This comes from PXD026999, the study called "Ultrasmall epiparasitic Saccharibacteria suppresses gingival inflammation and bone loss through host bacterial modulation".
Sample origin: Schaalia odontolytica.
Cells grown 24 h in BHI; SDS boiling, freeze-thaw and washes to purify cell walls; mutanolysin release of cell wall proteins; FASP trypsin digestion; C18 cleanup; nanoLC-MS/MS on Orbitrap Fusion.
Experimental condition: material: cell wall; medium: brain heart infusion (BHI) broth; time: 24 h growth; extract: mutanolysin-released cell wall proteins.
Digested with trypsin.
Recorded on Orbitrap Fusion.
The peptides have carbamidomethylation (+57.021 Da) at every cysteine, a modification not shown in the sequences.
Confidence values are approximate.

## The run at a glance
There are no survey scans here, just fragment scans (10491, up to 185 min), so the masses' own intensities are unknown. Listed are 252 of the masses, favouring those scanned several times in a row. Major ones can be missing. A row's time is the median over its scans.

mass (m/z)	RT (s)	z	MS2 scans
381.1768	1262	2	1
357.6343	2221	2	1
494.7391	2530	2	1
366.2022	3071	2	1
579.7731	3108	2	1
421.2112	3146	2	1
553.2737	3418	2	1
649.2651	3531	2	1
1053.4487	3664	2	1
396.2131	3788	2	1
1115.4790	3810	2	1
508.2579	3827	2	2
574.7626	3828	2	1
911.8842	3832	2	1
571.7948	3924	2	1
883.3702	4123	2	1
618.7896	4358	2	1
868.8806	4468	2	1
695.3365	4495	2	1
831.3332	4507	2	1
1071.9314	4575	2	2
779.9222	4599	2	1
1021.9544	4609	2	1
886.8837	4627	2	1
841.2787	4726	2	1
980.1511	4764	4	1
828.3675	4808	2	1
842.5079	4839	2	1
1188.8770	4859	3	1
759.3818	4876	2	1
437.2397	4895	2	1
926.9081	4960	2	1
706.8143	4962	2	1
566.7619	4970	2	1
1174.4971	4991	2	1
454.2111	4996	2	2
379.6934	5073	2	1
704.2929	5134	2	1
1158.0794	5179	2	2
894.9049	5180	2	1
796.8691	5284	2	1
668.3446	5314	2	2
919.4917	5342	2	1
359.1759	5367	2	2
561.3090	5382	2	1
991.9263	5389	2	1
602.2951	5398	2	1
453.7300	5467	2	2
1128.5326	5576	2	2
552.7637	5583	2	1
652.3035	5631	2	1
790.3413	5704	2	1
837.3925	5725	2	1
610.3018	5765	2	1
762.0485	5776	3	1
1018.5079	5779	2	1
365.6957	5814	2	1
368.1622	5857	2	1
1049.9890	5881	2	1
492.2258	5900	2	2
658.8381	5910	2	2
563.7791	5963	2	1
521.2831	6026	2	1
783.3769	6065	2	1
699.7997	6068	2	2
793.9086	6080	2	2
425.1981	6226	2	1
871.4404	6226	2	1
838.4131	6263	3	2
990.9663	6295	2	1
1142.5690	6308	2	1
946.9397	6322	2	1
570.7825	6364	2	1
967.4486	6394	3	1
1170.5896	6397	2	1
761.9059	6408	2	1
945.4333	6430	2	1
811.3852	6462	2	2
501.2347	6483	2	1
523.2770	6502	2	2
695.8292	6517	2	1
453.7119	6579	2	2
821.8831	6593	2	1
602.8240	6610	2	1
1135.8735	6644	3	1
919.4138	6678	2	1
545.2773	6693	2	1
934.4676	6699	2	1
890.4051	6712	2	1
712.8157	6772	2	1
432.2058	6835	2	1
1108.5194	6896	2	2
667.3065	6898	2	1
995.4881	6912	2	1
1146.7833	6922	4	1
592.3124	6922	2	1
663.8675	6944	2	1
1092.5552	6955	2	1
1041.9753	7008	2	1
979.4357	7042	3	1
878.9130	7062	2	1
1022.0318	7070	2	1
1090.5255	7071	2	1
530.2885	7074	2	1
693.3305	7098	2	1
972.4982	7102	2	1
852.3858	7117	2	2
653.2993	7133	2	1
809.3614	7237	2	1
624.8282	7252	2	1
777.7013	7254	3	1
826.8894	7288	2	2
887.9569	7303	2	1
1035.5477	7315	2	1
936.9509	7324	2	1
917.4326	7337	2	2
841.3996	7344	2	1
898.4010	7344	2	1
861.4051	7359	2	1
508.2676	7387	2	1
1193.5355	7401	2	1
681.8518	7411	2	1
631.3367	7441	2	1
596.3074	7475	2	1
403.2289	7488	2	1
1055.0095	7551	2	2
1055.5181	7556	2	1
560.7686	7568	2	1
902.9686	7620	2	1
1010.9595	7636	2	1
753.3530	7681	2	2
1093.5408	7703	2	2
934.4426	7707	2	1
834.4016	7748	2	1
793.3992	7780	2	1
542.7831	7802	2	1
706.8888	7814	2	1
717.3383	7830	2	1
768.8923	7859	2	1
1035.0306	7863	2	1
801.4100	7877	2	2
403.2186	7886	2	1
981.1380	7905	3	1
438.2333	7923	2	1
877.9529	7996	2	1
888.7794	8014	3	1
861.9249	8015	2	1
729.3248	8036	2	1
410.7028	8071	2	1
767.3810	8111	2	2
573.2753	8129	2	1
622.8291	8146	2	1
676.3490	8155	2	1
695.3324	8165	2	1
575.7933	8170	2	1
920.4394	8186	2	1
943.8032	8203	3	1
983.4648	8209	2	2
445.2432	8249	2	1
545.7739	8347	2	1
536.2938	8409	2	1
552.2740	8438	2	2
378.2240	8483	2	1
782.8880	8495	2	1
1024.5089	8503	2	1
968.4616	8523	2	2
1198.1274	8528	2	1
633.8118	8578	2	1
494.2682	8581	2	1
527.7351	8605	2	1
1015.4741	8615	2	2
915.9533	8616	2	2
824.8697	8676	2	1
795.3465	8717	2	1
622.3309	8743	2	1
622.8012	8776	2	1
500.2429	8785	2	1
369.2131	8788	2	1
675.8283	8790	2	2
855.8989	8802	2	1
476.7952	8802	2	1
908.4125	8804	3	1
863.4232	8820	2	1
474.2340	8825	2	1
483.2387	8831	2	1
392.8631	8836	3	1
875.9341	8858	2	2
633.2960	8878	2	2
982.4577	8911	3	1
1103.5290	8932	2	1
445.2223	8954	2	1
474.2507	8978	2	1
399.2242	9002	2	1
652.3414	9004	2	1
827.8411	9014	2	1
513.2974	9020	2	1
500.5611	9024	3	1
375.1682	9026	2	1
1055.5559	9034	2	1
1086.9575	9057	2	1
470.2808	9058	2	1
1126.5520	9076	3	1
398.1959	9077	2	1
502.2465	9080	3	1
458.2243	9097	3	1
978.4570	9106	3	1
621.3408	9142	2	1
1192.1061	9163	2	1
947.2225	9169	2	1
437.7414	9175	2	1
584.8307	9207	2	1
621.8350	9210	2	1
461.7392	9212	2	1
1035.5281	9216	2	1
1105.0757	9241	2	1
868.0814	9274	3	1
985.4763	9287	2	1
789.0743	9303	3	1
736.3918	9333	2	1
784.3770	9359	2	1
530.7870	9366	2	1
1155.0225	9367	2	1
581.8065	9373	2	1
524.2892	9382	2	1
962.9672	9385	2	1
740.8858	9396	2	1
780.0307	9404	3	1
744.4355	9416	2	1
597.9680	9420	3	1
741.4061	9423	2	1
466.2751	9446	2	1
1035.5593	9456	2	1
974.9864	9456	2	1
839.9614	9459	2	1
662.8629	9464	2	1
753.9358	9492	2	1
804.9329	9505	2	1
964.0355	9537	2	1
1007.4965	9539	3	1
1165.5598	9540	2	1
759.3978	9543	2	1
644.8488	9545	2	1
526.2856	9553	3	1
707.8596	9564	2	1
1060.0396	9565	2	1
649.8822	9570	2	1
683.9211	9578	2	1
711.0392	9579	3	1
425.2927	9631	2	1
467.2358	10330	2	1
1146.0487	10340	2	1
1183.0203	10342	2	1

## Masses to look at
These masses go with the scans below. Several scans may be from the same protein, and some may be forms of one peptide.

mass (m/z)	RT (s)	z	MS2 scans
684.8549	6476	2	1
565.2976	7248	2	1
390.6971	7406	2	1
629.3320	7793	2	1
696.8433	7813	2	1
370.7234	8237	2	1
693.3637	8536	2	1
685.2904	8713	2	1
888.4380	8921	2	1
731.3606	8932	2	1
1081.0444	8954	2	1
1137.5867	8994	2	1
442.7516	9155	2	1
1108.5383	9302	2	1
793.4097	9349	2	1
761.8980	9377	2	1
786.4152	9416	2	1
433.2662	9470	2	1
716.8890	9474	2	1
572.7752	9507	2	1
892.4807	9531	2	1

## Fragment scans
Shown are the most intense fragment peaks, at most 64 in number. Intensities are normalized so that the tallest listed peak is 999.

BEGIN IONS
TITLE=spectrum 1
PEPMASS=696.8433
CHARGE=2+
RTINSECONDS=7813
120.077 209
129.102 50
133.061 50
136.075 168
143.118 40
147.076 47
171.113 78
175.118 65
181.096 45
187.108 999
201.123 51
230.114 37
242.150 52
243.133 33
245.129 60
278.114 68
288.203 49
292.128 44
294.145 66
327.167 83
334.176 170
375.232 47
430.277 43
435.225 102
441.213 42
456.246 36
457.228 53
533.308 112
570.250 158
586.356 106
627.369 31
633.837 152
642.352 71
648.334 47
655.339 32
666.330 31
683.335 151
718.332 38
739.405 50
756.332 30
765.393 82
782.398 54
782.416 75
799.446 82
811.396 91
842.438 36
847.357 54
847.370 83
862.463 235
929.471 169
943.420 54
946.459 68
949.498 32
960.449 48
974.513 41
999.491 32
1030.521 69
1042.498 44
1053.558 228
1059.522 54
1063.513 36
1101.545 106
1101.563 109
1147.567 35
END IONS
Candidate: YQATSAEPDGVVR [90%]
Peak assignments:
136.075 → Y immonium
175.118 → y1
292.128 → b2
430.277 → y4
642.352 → y6
842.438 → y8
929.471 → y9
1030.521 → y10
1101.545 → y11

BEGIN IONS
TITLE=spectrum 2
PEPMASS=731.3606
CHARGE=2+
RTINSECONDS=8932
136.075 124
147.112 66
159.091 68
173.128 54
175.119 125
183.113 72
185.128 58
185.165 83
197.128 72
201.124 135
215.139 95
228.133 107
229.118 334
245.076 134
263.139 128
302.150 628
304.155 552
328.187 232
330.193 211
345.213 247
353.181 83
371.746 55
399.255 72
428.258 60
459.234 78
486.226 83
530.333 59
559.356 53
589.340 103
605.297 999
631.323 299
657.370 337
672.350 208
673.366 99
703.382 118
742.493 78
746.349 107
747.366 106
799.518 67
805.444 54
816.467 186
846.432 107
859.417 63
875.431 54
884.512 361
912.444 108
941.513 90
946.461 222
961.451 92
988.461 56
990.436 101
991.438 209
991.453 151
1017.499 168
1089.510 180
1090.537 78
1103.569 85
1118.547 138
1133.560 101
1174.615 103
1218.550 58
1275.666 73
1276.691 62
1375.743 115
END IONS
Candidate: WTAGSIVDEQVEK [65%]; else something else [35%]
Peak assignments:
147.112 → y1
159.091 → W immonium
747.366 → y6
846.432 → y7
941.513 → y8-H2O
1103.569 → y10
1174.615 → y11
1275.666 → y12

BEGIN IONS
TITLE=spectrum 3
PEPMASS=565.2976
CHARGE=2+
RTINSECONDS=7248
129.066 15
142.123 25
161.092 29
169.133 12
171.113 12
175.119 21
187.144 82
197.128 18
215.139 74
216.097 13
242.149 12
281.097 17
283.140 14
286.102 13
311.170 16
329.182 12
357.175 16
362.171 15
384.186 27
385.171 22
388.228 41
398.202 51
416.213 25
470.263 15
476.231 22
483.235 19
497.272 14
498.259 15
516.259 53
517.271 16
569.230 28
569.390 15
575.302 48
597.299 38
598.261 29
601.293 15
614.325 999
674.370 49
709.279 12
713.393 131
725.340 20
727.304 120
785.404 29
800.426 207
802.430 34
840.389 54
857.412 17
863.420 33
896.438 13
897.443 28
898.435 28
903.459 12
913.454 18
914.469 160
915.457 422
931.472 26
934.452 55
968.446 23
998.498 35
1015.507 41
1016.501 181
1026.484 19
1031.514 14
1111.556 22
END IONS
Candidate: ITNSVPEVNR with an M+1 precursor [85%]; else something else [15%]
Peak assignments:
175.119 → y1
187.144 → a2
197.128 → b2-H2O
215.139 → b2
216.097 → int(TN)
311.170 → b3-H2O
329.182 → b3
388.228 → y3
398.202 → b4-H2O
416.213 → b4
497.272 → b5-H2O
498.259 → b5-NH3
517.271 → y4
597.299 → y5-NH3
614.325 → y5
713.393 → y6
800.426 → y7
897.443 → y8-NH3
914.469 → y8
998.498 → y9-NH3
1015.507 → y9

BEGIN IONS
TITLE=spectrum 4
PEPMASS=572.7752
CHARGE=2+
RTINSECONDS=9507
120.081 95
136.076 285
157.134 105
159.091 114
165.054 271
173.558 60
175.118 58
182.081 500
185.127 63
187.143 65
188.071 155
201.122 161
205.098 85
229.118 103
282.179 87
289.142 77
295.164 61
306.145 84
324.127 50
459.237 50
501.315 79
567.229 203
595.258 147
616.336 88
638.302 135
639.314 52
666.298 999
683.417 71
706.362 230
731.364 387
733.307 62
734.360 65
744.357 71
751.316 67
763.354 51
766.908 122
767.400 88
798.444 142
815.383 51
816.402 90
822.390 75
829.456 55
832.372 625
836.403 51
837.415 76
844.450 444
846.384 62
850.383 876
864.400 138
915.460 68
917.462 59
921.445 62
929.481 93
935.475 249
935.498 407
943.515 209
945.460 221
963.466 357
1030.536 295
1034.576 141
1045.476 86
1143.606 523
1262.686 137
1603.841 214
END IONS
Candidate: VGWDHAPSIY [99%]
Peak assignments:
136.076 → Y immonium
159.091 → W immonium
182.081 → y1
295.164 → y2
324.127 → int(DHA)
595.258 → b5
638.302 → a6
666.298 → b6
763.354 → b7
822.390 → a8
832.372 → b8-H2O
850.383 → b8
935.475 → a9
945.460 → b9-H2O
963.466 → b9
1045.476 → y9

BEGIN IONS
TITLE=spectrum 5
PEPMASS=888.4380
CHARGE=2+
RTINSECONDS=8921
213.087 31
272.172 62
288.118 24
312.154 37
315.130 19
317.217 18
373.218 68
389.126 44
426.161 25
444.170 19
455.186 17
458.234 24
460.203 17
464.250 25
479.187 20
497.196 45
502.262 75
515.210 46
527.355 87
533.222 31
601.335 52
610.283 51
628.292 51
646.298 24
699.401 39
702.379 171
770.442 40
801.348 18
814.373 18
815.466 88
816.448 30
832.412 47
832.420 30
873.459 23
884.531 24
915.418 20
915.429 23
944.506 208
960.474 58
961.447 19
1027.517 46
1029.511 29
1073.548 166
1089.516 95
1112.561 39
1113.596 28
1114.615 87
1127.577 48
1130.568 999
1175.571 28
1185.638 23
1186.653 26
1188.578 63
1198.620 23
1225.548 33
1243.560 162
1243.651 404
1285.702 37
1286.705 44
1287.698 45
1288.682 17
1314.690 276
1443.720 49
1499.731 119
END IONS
Candidate: LYPDVVESGGGEGAANIK [50%]; else something else [50%]
Peak assignments:
702.379 → y7
873.459 → y10
960.474 → b9
1089.516 → y12
1188.578 → y13
1499.731 → y16

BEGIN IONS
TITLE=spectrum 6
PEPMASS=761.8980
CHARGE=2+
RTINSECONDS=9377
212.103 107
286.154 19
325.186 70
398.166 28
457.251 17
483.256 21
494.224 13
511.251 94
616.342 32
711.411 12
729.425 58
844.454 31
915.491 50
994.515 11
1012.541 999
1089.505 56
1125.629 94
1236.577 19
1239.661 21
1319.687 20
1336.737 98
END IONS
Candidate: ADPNLPADIAEQLR [99%]
Peak assignments:
212.103 → int(PN)
325.186 → int(PNL)
398.166 → b4
483.256 → a5
494.224 → b5-NH3
511.251 → b5
616.342 → y5
711.411 → y6-H2O
729.425 → y6
844.454 → y7
915.491 → y8
1012.541 → y9
1125.629 → y10
1239.661 → y11
1319.687 → y12-NH3
1336.737 → y12

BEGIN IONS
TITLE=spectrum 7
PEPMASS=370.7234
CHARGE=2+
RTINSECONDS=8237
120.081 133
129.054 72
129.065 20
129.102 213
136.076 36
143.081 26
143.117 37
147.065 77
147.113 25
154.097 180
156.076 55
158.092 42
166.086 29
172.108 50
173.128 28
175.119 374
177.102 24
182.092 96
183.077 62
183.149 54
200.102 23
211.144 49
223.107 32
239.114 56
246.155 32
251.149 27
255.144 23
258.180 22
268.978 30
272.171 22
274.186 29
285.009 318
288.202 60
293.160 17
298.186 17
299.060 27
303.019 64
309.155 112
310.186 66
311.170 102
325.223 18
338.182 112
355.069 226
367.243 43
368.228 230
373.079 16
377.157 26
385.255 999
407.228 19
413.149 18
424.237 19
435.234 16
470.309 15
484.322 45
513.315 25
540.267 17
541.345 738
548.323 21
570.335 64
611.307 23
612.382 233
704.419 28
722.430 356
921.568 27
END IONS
Candidate: AGQVLPR [98%]
Peak assignments:
129.065 → b2
158.092 → y1-NH3
175.119 → y1
239.114 → b3-H2O
255.144 → y2-NH3
272.171 → y2
338.182 → b4-H2O
367.243 → y3-H2O
368.228 → y3-NH3
385.255 → y3
484.322 → y4
548.323 → b6-H2O
612.382 → y5

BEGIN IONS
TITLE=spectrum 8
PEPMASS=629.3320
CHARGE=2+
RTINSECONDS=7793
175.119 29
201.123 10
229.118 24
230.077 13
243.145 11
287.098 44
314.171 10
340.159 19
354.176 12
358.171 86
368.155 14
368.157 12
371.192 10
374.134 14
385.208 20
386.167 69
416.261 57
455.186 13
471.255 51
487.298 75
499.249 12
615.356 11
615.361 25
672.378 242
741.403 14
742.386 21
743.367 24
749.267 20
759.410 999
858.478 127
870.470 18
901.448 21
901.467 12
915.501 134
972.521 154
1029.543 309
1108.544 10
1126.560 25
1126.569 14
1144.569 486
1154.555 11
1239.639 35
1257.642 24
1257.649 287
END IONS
Candidate: IN[Deamidated]GGGVSGQAGALR [99%]
Peak assignments:
175.119 → y1
201.123 → a2
229.118 → b2
230.077 → int(N[Deamidated]GG)
287.098 → int(N[Deamidated]GGG)
416.261 → y4
471.255 → a6
487.298 → y5
499.249 → b6
615.356 → y6
672.378 → y7
741.403 → y8-H2O
742.386 → y8-NH3
759.410 → y8
858.478 → y9
915.501 → y10
972.521 → y11
1029.543 → y12
1126.560 → y13-H2O
1144.569 → y13
1257.649 → prec

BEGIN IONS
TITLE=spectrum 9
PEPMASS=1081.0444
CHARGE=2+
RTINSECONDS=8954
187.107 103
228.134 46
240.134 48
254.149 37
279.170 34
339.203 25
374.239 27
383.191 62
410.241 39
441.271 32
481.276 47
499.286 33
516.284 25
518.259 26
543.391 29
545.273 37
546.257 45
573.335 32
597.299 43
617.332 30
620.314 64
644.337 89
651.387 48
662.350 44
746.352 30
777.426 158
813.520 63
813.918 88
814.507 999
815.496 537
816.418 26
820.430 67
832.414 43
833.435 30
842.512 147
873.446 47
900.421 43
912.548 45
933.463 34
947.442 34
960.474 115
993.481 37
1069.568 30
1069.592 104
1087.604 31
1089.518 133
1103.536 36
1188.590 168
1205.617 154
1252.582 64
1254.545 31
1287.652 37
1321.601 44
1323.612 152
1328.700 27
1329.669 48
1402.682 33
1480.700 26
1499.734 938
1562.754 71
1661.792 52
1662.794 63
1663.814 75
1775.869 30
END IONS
Candidate: VQGTLYPDVVESGGGEGAANIK [99%]
Peak assignments:
228.134 → b2
374.239 → y3
481.276 → b5-H2O
499.286 → b5
573.335 → y6
662.350 → b6
816.418 → y9
873.446 → y10
960.474 → y11
1089.518 → y12
1188.590 → y13
1287.652 → y14
1402.682 → b14
1499.734 → y16
1662.794 → y17
1775.869 → y18

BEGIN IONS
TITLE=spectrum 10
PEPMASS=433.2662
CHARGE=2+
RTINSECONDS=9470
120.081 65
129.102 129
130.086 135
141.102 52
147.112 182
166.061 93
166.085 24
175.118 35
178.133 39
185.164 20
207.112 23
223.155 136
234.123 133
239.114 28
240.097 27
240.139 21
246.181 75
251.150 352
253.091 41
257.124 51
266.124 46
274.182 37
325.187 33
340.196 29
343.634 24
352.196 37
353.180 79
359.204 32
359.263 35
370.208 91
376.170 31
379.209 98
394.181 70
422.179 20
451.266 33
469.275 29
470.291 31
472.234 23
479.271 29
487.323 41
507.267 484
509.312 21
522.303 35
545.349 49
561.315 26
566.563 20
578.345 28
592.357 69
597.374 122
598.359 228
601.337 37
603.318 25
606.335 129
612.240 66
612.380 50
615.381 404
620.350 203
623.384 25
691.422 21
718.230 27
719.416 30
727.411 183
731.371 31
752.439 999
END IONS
Candidate: LHQQLVK [99%]
Peak assignments:
129.102 → y1-H2O
130.086 → y1-NH3
147.112 → y1
223.155 → a2
246.181 → y2
251.150 → b2
257.124 → int(QQ)
266.124 → int(HQ)
359.263 → y3
370.208 → int(QQL)
379.209 → b3
394.181 → int(HQQ)
469.275 → int(QQLV)
479.271 → a4
487.323 → y4
507.267 → b4
592.357 → a5
598.359 → y5-NH3
603.318 → b5-NH3
615.381 → y5
620.350 → b5
691.422 → a6
719.416 → b6
752.439 → y6

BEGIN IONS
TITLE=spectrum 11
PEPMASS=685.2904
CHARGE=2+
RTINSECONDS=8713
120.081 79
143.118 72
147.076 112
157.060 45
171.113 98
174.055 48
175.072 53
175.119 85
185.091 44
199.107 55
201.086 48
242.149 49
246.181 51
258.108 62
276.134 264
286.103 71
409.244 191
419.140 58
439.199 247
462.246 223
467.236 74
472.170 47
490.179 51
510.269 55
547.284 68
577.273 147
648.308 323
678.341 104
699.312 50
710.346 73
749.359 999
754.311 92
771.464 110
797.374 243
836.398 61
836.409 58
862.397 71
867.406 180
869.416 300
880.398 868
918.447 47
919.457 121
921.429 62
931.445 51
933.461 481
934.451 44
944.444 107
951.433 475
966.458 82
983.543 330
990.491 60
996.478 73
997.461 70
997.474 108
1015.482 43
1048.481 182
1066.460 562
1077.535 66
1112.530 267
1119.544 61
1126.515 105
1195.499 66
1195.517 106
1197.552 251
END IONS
Candidate: SSEDAMTADWTR [99%]
Peak assignments:
147.076 → a2
157.060 → b2-H2O
175.072 → b2
175.119 → y1
286.103 → b3-H2O
419.140 → b4
462.246 → y3
472.170 → b5-H2O
490.179 → b5
577.273 → y4
648.308 → y5
749.359 → y6
862.397 → y7-H2O
880.398 → y7
951.433 → y8
1066.460 → y9
1195.499 → y10

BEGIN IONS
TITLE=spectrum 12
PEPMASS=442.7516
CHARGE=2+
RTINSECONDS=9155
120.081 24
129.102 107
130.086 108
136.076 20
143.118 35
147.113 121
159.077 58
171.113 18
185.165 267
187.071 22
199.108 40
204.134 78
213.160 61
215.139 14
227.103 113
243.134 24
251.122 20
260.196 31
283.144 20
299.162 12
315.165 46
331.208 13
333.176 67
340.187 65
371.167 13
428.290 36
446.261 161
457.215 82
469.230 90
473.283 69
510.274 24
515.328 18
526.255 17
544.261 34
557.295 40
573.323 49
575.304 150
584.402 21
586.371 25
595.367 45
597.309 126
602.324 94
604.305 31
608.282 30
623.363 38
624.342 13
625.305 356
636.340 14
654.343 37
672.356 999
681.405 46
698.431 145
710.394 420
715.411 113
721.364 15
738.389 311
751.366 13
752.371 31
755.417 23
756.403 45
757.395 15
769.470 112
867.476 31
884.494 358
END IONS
Candidate: DANRPALK [95%]
Peak assignments:
129.102 → y1-H2O
130.086 → y1-NH3
147.113 → y1
159.077 → a2
187.071 → b2
260.196 → y2
428.290 → y4
457.215 → b4
597.309 → a6
608.282 → b6-NH3
625.305 → b6
681.405 → y6-NH3
698.431 → y6
710.394 → a7
721.364 → b7-NH3
738.389 → b7
769.470 → y7
884.494 → prec

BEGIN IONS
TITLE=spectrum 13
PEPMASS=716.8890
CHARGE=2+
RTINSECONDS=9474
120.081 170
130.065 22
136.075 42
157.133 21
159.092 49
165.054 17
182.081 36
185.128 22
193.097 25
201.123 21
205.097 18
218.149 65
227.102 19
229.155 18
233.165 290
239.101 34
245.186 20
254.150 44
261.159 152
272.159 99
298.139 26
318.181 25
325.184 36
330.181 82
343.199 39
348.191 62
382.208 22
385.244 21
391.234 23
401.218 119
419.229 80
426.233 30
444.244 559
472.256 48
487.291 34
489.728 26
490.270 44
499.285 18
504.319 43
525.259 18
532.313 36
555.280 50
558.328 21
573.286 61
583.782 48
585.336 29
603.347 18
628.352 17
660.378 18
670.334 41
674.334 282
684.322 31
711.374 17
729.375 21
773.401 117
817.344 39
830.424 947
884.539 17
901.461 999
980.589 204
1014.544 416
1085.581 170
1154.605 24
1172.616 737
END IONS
Candidate: FLSALAGVTEPEAK [99%]
Peak assignments:
120.081 → F immonium
157.133 → int(AL-CO)
185.128 → int(AL)
201.123 → y2-NH3
218.149 → y2
227.102 → int(EP)
233.165 → a2
254.150 → int(LSA-H2O)
261.159 → b2
272.159 → int(LSA)
298.139 → int(PEA)
330.181 → b3-H2O
343.199 → int(SALA)
348.191 → b3
385.244 → int(LSAL)
391.234 → a4
401.218 → b4-H2O
419.229 → b4
426.233 → y4-H2O
444.244 → y4
504.319 → a5
532.313 → b5
555.280 → y5-H2O
573.286 → y5
585.336 → b6-H2O
603.347 → b6
674.334 → y6
773.401 → y7
830.424 → y8
901.461 → y9
1014.544 → y10
1085.581 → y11
1154.605 → y12-H2O
1172.616 → y12

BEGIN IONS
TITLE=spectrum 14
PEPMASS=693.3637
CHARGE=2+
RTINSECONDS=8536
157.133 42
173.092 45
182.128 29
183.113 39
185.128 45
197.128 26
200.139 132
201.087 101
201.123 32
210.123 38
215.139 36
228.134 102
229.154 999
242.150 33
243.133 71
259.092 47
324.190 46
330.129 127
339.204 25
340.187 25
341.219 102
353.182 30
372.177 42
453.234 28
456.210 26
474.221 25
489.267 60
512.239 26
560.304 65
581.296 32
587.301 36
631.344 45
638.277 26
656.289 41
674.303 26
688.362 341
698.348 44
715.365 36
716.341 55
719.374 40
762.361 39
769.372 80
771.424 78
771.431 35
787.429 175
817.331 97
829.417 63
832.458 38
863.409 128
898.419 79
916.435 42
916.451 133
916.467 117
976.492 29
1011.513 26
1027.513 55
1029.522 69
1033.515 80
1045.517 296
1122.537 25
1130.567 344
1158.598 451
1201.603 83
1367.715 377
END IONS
Candidate: QVIEEVGAAGGEVK [90%]
Peak assignments:
200.139 → a2
210.123 → b2-H2O
215.139 → int(IE-CO)
228.134 → b2
229.154 → y2-NH3
243.133 → int(IE)
259.092 → int(EE)
324.190 → b3-NH3
341.219 → b3
372.177 → int(IEE)
453.234 → b4-NH3
489.267 → y5
560.304 → y6
581.296 → b5-H2O
631.344 → y7
688.362 → y8
787.429 → y9
916.467 → y10
1011.513 → b11
1027.513 → y11-H2O
1045.517 → y11
1122.537 → b12-H2O
1158.598 → y12

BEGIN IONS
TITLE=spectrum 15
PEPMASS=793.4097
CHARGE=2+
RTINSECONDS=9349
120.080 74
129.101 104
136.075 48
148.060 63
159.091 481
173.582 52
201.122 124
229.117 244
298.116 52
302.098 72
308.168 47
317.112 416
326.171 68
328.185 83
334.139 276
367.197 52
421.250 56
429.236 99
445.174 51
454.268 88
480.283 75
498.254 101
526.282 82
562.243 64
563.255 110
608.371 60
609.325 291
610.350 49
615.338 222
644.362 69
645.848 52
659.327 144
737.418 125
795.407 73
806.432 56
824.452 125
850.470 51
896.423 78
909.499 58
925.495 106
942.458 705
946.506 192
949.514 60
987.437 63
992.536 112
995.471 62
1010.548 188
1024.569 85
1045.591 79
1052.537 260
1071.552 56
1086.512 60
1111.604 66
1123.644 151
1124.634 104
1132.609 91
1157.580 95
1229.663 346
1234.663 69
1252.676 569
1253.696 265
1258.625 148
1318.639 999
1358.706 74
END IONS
Candidate: LDVTSKPPATIEWE [99%]
Peak assignments:
148.060 → y1
159.091 → W immonium
201.122 → a2
229.117 → b2
328.185 → b3
334.139 → y2
367.197 → int(PPAT)
429.236 → b4
445.174 → y3-H2O
480.283 → int(PPATI)
498.254 → b5-H2O
609.325 → int(PPATIE)
644.362 → b6
909.499 → b9
942.458 → y8
992.536 → b10-H2O
1010.548 → b10
1052.537 → y9-H2O
1157.580 → y10
1234.663 → b12-H2O
1252.676 → b12
1258.625 → y11

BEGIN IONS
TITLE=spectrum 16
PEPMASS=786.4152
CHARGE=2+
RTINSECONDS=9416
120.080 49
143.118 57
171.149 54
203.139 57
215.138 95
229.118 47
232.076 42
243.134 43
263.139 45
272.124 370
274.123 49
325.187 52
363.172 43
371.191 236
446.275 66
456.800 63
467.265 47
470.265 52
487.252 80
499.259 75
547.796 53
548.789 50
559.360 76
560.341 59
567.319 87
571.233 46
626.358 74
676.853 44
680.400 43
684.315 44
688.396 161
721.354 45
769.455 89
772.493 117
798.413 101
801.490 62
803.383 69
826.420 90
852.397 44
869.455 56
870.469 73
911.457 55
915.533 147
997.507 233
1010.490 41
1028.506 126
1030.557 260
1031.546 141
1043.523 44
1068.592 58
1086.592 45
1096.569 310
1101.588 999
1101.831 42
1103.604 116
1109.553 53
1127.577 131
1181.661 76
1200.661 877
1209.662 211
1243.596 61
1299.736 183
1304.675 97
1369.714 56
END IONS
Candidate: IREQVGDAQVICAL [99%]
Peak assignments:
203.139 → y2
363.172 → y3
499.259 → b9²⁺
548.789 → b10²⁺
626.358 → b5
721.354 → y13-NH3²⁺
798.413 → b7
869.455 → b8
997.507 → b9
1028.506 → y10-NH3
1096.569 → b10
1181.661 → a11
1209.662 → b11
1369.714 → b12

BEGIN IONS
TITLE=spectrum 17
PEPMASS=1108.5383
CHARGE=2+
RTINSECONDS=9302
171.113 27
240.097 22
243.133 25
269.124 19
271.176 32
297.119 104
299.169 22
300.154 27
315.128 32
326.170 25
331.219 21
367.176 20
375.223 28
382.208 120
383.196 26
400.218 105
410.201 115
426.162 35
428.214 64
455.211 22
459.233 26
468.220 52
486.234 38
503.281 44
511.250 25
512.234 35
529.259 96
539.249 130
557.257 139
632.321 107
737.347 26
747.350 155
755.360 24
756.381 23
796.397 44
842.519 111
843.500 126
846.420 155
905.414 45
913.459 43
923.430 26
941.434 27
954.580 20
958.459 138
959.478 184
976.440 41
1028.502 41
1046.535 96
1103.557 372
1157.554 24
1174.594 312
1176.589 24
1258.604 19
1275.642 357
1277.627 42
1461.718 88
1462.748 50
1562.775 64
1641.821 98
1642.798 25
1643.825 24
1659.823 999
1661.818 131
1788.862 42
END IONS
Candidate: EGAGLEPTWTAGSIVDEQVEK [99%]
Peak assignments:
171.113 → int(GL)
240.097 → b3-H2O
243.133 → int(LE)
297.119 → b4-H2O
299.169 → int(GAGL)
300.154 → int(GLE)
315.128 → b4
375.223 → y3
400.218 → a5
410.201 → b5-H2O
428.214 → b5
486.234 → int(PTWT)
503.281 → y4
529.259 → a6
539.249 → b6-H2O
557.257 → b6
632.321 → y5
737.347 → b8-H2O
747.350 → y6
755.360 → b8
846.420 → y7
923.430 → b9-H2O
941.434 → b9
1046.535 → y9
1103.557 → y10
1174.594 → y11
1258.604 → y12-NH3
1275.642 → y12
1461.718 → y13
1562.775 → y14
1641.821 → y15-H2O
1642.798 → y15-NH3
1659.823 → y15
1788.862 → y16

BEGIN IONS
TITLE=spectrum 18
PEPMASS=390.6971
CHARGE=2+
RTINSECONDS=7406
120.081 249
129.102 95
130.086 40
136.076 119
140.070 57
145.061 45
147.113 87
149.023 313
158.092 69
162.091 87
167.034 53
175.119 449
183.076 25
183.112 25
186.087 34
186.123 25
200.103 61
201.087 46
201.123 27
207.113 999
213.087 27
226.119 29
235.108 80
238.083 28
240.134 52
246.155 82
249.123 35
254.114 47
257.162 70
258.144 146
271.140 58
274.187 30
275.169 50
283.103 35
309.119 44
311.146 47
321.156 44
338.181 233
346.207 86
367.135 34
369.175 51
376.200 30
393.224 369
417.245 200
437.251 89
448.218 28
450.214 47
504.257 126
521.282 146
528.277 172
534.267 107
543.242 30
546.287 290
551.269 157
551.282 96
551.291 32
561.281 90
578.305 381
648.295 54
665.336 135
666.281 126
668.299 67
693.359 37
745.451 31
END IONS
Candidate: SFEAAQK [99%]
Peak assignments:
120.081 → F immonium
129.102 → y1-H2O
130.086 → y1-NH3
147.113 → y1
207.113 → a2
235.108 → b2
257.162 → y2-H2O
258.144 → y2-NH3
271.140 → int(AAQ)
275.169 → y2
346.207 → y3
417.245 → y4
528.277 → y5-H2O
546.287 → y5
693.359 → y6

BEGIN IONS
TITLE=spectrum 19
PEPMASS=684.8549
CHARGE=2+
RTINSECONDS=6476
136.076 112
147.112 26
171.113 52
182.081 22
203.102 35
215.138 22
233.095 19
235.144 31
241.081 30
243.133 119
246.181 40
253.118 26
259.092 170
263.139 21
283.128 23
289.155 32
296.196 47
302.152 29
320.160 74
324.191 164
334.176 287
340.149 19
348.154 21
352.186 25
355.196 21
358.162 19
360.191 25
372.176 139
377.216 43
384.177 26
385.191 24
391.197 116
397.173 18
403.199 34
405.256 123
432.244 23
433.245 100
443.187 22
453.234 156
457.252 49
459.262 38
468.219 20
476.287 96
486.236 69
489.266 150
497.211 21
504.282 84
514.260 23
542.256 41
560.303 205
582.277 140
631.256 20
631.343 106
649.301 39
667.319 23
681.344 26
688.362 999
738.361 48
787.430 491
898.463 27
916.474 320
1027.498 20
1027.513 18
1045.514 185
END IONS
Compared with scan 14, the neutral mass is about 17.02 Da lighter. Recurring here: that scan's y5, y6, y7, y8, y9, y10 and y11.
Candidate: [Gln->pyro-Glu]-QVIEEVGAAGGEVK [99%]
Peak assignments:
147.112 → y1
215.138 → int(IE-CO)
241.081 → int(EE-H2O)
243.133 → int(IE)
246.181 → y2
259.092 → int(EE)
296.196 → a3
324.191 → b3
340.149 → int(EEV-H2O)
358.162 → int(EEV)
372.176 → int(IEE)
432.244 → y4
453.234 → b4
489.266 → y5
514.260 → y11-H2O²⁺
560.303 → y6
582.277 → b5
631.343 → y7
681.344 → b6
688.362 → y8
738.361 → b7
787.430 → y9
898.463 → y10-H2O
916.474 → y10
1027.513 → y11-H2O
1045.514 → y11

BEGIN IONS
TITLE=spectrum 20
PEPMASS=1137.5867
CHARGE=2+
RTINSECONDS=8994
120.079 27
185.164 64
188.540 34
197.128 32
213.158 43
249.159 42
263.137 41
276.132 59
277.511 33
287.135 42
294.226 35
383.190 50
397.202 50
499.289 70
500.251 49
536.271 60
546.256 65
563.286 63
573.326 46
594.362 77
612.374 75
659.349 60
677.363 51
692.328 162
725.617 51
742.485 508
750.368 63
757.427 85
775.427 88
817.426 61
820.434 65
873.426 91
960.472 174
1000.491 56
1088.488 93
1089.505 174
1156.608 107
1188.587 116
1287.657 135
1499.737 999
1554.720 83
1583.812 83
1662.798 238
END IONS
Against scan 9, this peptide measures about 113.08 Da heavier. Recurring here: that scan's y6, y10, y11, y12, y13, y14, y16 and y17. Moved by the same mass: that scan's b5 to 612.374 (b6 here), b6 to 775.427 (b7 here).
Candidate: LVQGTLYPDVVESGGGEGAANIK [90%]
Peak assignments:
185.164 → a2
213.158 → b2
287.135 → int(QGT)
499.289 → b5
573.326 → y6
594.362 → b6-H2O
612.374 → b6
750.368 → y16²⁺
757.427 → b7-H2O
775.427 → b7
873.426 → y10
960.472 → y11
1089.505 → y12
1188.587 → y13
1287.657 → y14
1499.737 → y16
1662.798 → y17

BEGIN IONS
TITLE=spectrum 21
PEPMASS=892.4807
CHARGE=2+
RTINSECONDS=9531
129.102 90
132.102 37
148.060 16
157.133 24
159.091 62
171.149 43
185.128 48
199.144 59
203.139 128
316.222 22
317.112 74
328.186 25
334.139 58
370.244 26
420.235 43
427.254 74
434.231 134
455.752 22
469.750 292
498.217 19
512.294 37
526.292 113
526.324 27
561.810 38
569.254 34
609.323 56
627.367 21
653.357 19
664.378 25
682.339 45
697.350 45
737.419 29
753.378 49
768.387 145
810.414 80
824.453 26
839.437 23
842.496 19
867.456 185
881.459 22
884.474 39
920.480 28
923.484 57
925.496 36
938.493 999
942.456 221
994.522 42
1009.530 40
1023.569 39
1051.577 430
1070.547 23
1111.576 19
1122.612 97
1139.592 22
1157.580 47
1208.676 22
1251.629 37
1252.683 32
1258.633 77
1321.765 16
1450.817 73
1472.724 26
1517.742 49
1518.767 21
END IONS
Against scan 15, the neutral mass is about 198.14 Da heavier. The peaks in common include scan 15's y1, y2, y8, y10 and y11. Moved by the same mass: scan 15's b2 to 427.254 (b4 here), b3 to 526.324 (b5 here), b4 to 627.367 (b6 here), b6 to 842.496 (b8 here), b10 to 1208.676 (b12 here).
Candidate: VVLDVTSKPPATIEWE [99%]
Peak assignments:
148.060 → y1
159.091 → W immonium
171.149 → a2
199.144 → b2
334.139 → y2
427.254 → b4
526.324 → b5
627.367 → b6
842.496 → b8
942.456 → y8
1070.547 → y9
1157.580 → y10
1208.676 → b12
1258.633 → y11
1321.765 → b13
1450.817 → b14
1472.724 → y13

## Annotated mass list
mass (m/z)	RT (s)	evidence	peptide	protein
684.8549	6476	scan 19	[Gln->pyro-Glu]-QVIEEVGAAGGEVK	guaA
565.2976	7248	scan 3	ITNSVPEVNR with an M+1 precursor	guaA
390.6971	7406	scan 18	SFEAAQK	guaA
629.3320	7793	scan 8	IN[Deamidated]GGGVSGQAGALR	rpsI
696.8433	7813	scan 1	YQATSAEPDGVVR	AAA family ATPase (A0A0V8RRP3)
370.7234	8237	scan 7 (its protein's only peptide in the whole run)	AGQVLPR	Type VII secretion integral membrane protein EccD (A0A0V8RZR8) (rests on one peptide)
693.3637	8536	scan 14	QVIEEVGAAGGEVK	guaA
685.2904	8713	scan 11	SSEDAMTADWTR	guaA
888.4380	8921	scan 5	LYPDVVESGGGEGAANIK (uncertain)	guaA, if the peptide is right
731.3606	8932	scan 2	WTAGSIVDEQVEK (uncertain)	guaA, if the peptide is right
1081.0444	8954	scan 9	VQGTLYPDVVESGGGEGAANIK	guaA
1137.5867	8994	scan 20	LVQGTLYPDVVESGGGEGAANIK	guaA
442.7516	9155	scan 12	DANRPALK	rpsI
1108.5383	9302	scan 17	EGAGLEPTWTAGSIVDEQVEK	guaA
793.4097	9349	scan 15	LDVTSKPPATIEWE	guaA
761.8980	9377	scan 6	ADPNLPADIAEQLR	Uncharacterized protein (A0A0V8RQ85)
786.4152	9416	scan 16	IREQVGDAQVICAL	guaA
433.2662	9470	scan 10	LHQQLVK	rpsI
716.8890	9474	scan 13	FLSALAGVTEPEAK	guaA
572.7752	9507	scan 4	VGWDHAPSIY	Uncharacterized protein (A0A0V8RQ85)
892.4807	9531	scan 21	VVLDVTSKPPATIEWE	guaA

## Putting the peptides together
- Scans 3, 9, 11, 13, 14, 15, 16, 17, 18, 19, 20 and 21: 11 peptides of GMP synthase [glutamine-hydrolyzing] (guaA, A0A0V8RS14). These scans cover residues 186-220, 280-293, 304-324, 326-348, 469-480 and 493-518 of its 518 residues. Scans 2 and 5 may belong here too.
- Scans 4 and 6: 2 peptides of Uncharacterized protein (APY09_09845, A0A0V8RQ85). These scans cover residues 28-37 and 47-60 of its 189 residues.
- Scans 8, 10 and 12: 3 peptides of Small ribosomal subunit protein uS9 (rpsI, A0A0V8RY41). These scans cover residues 75-81, 99-112 and 125-132 of its 163 residues.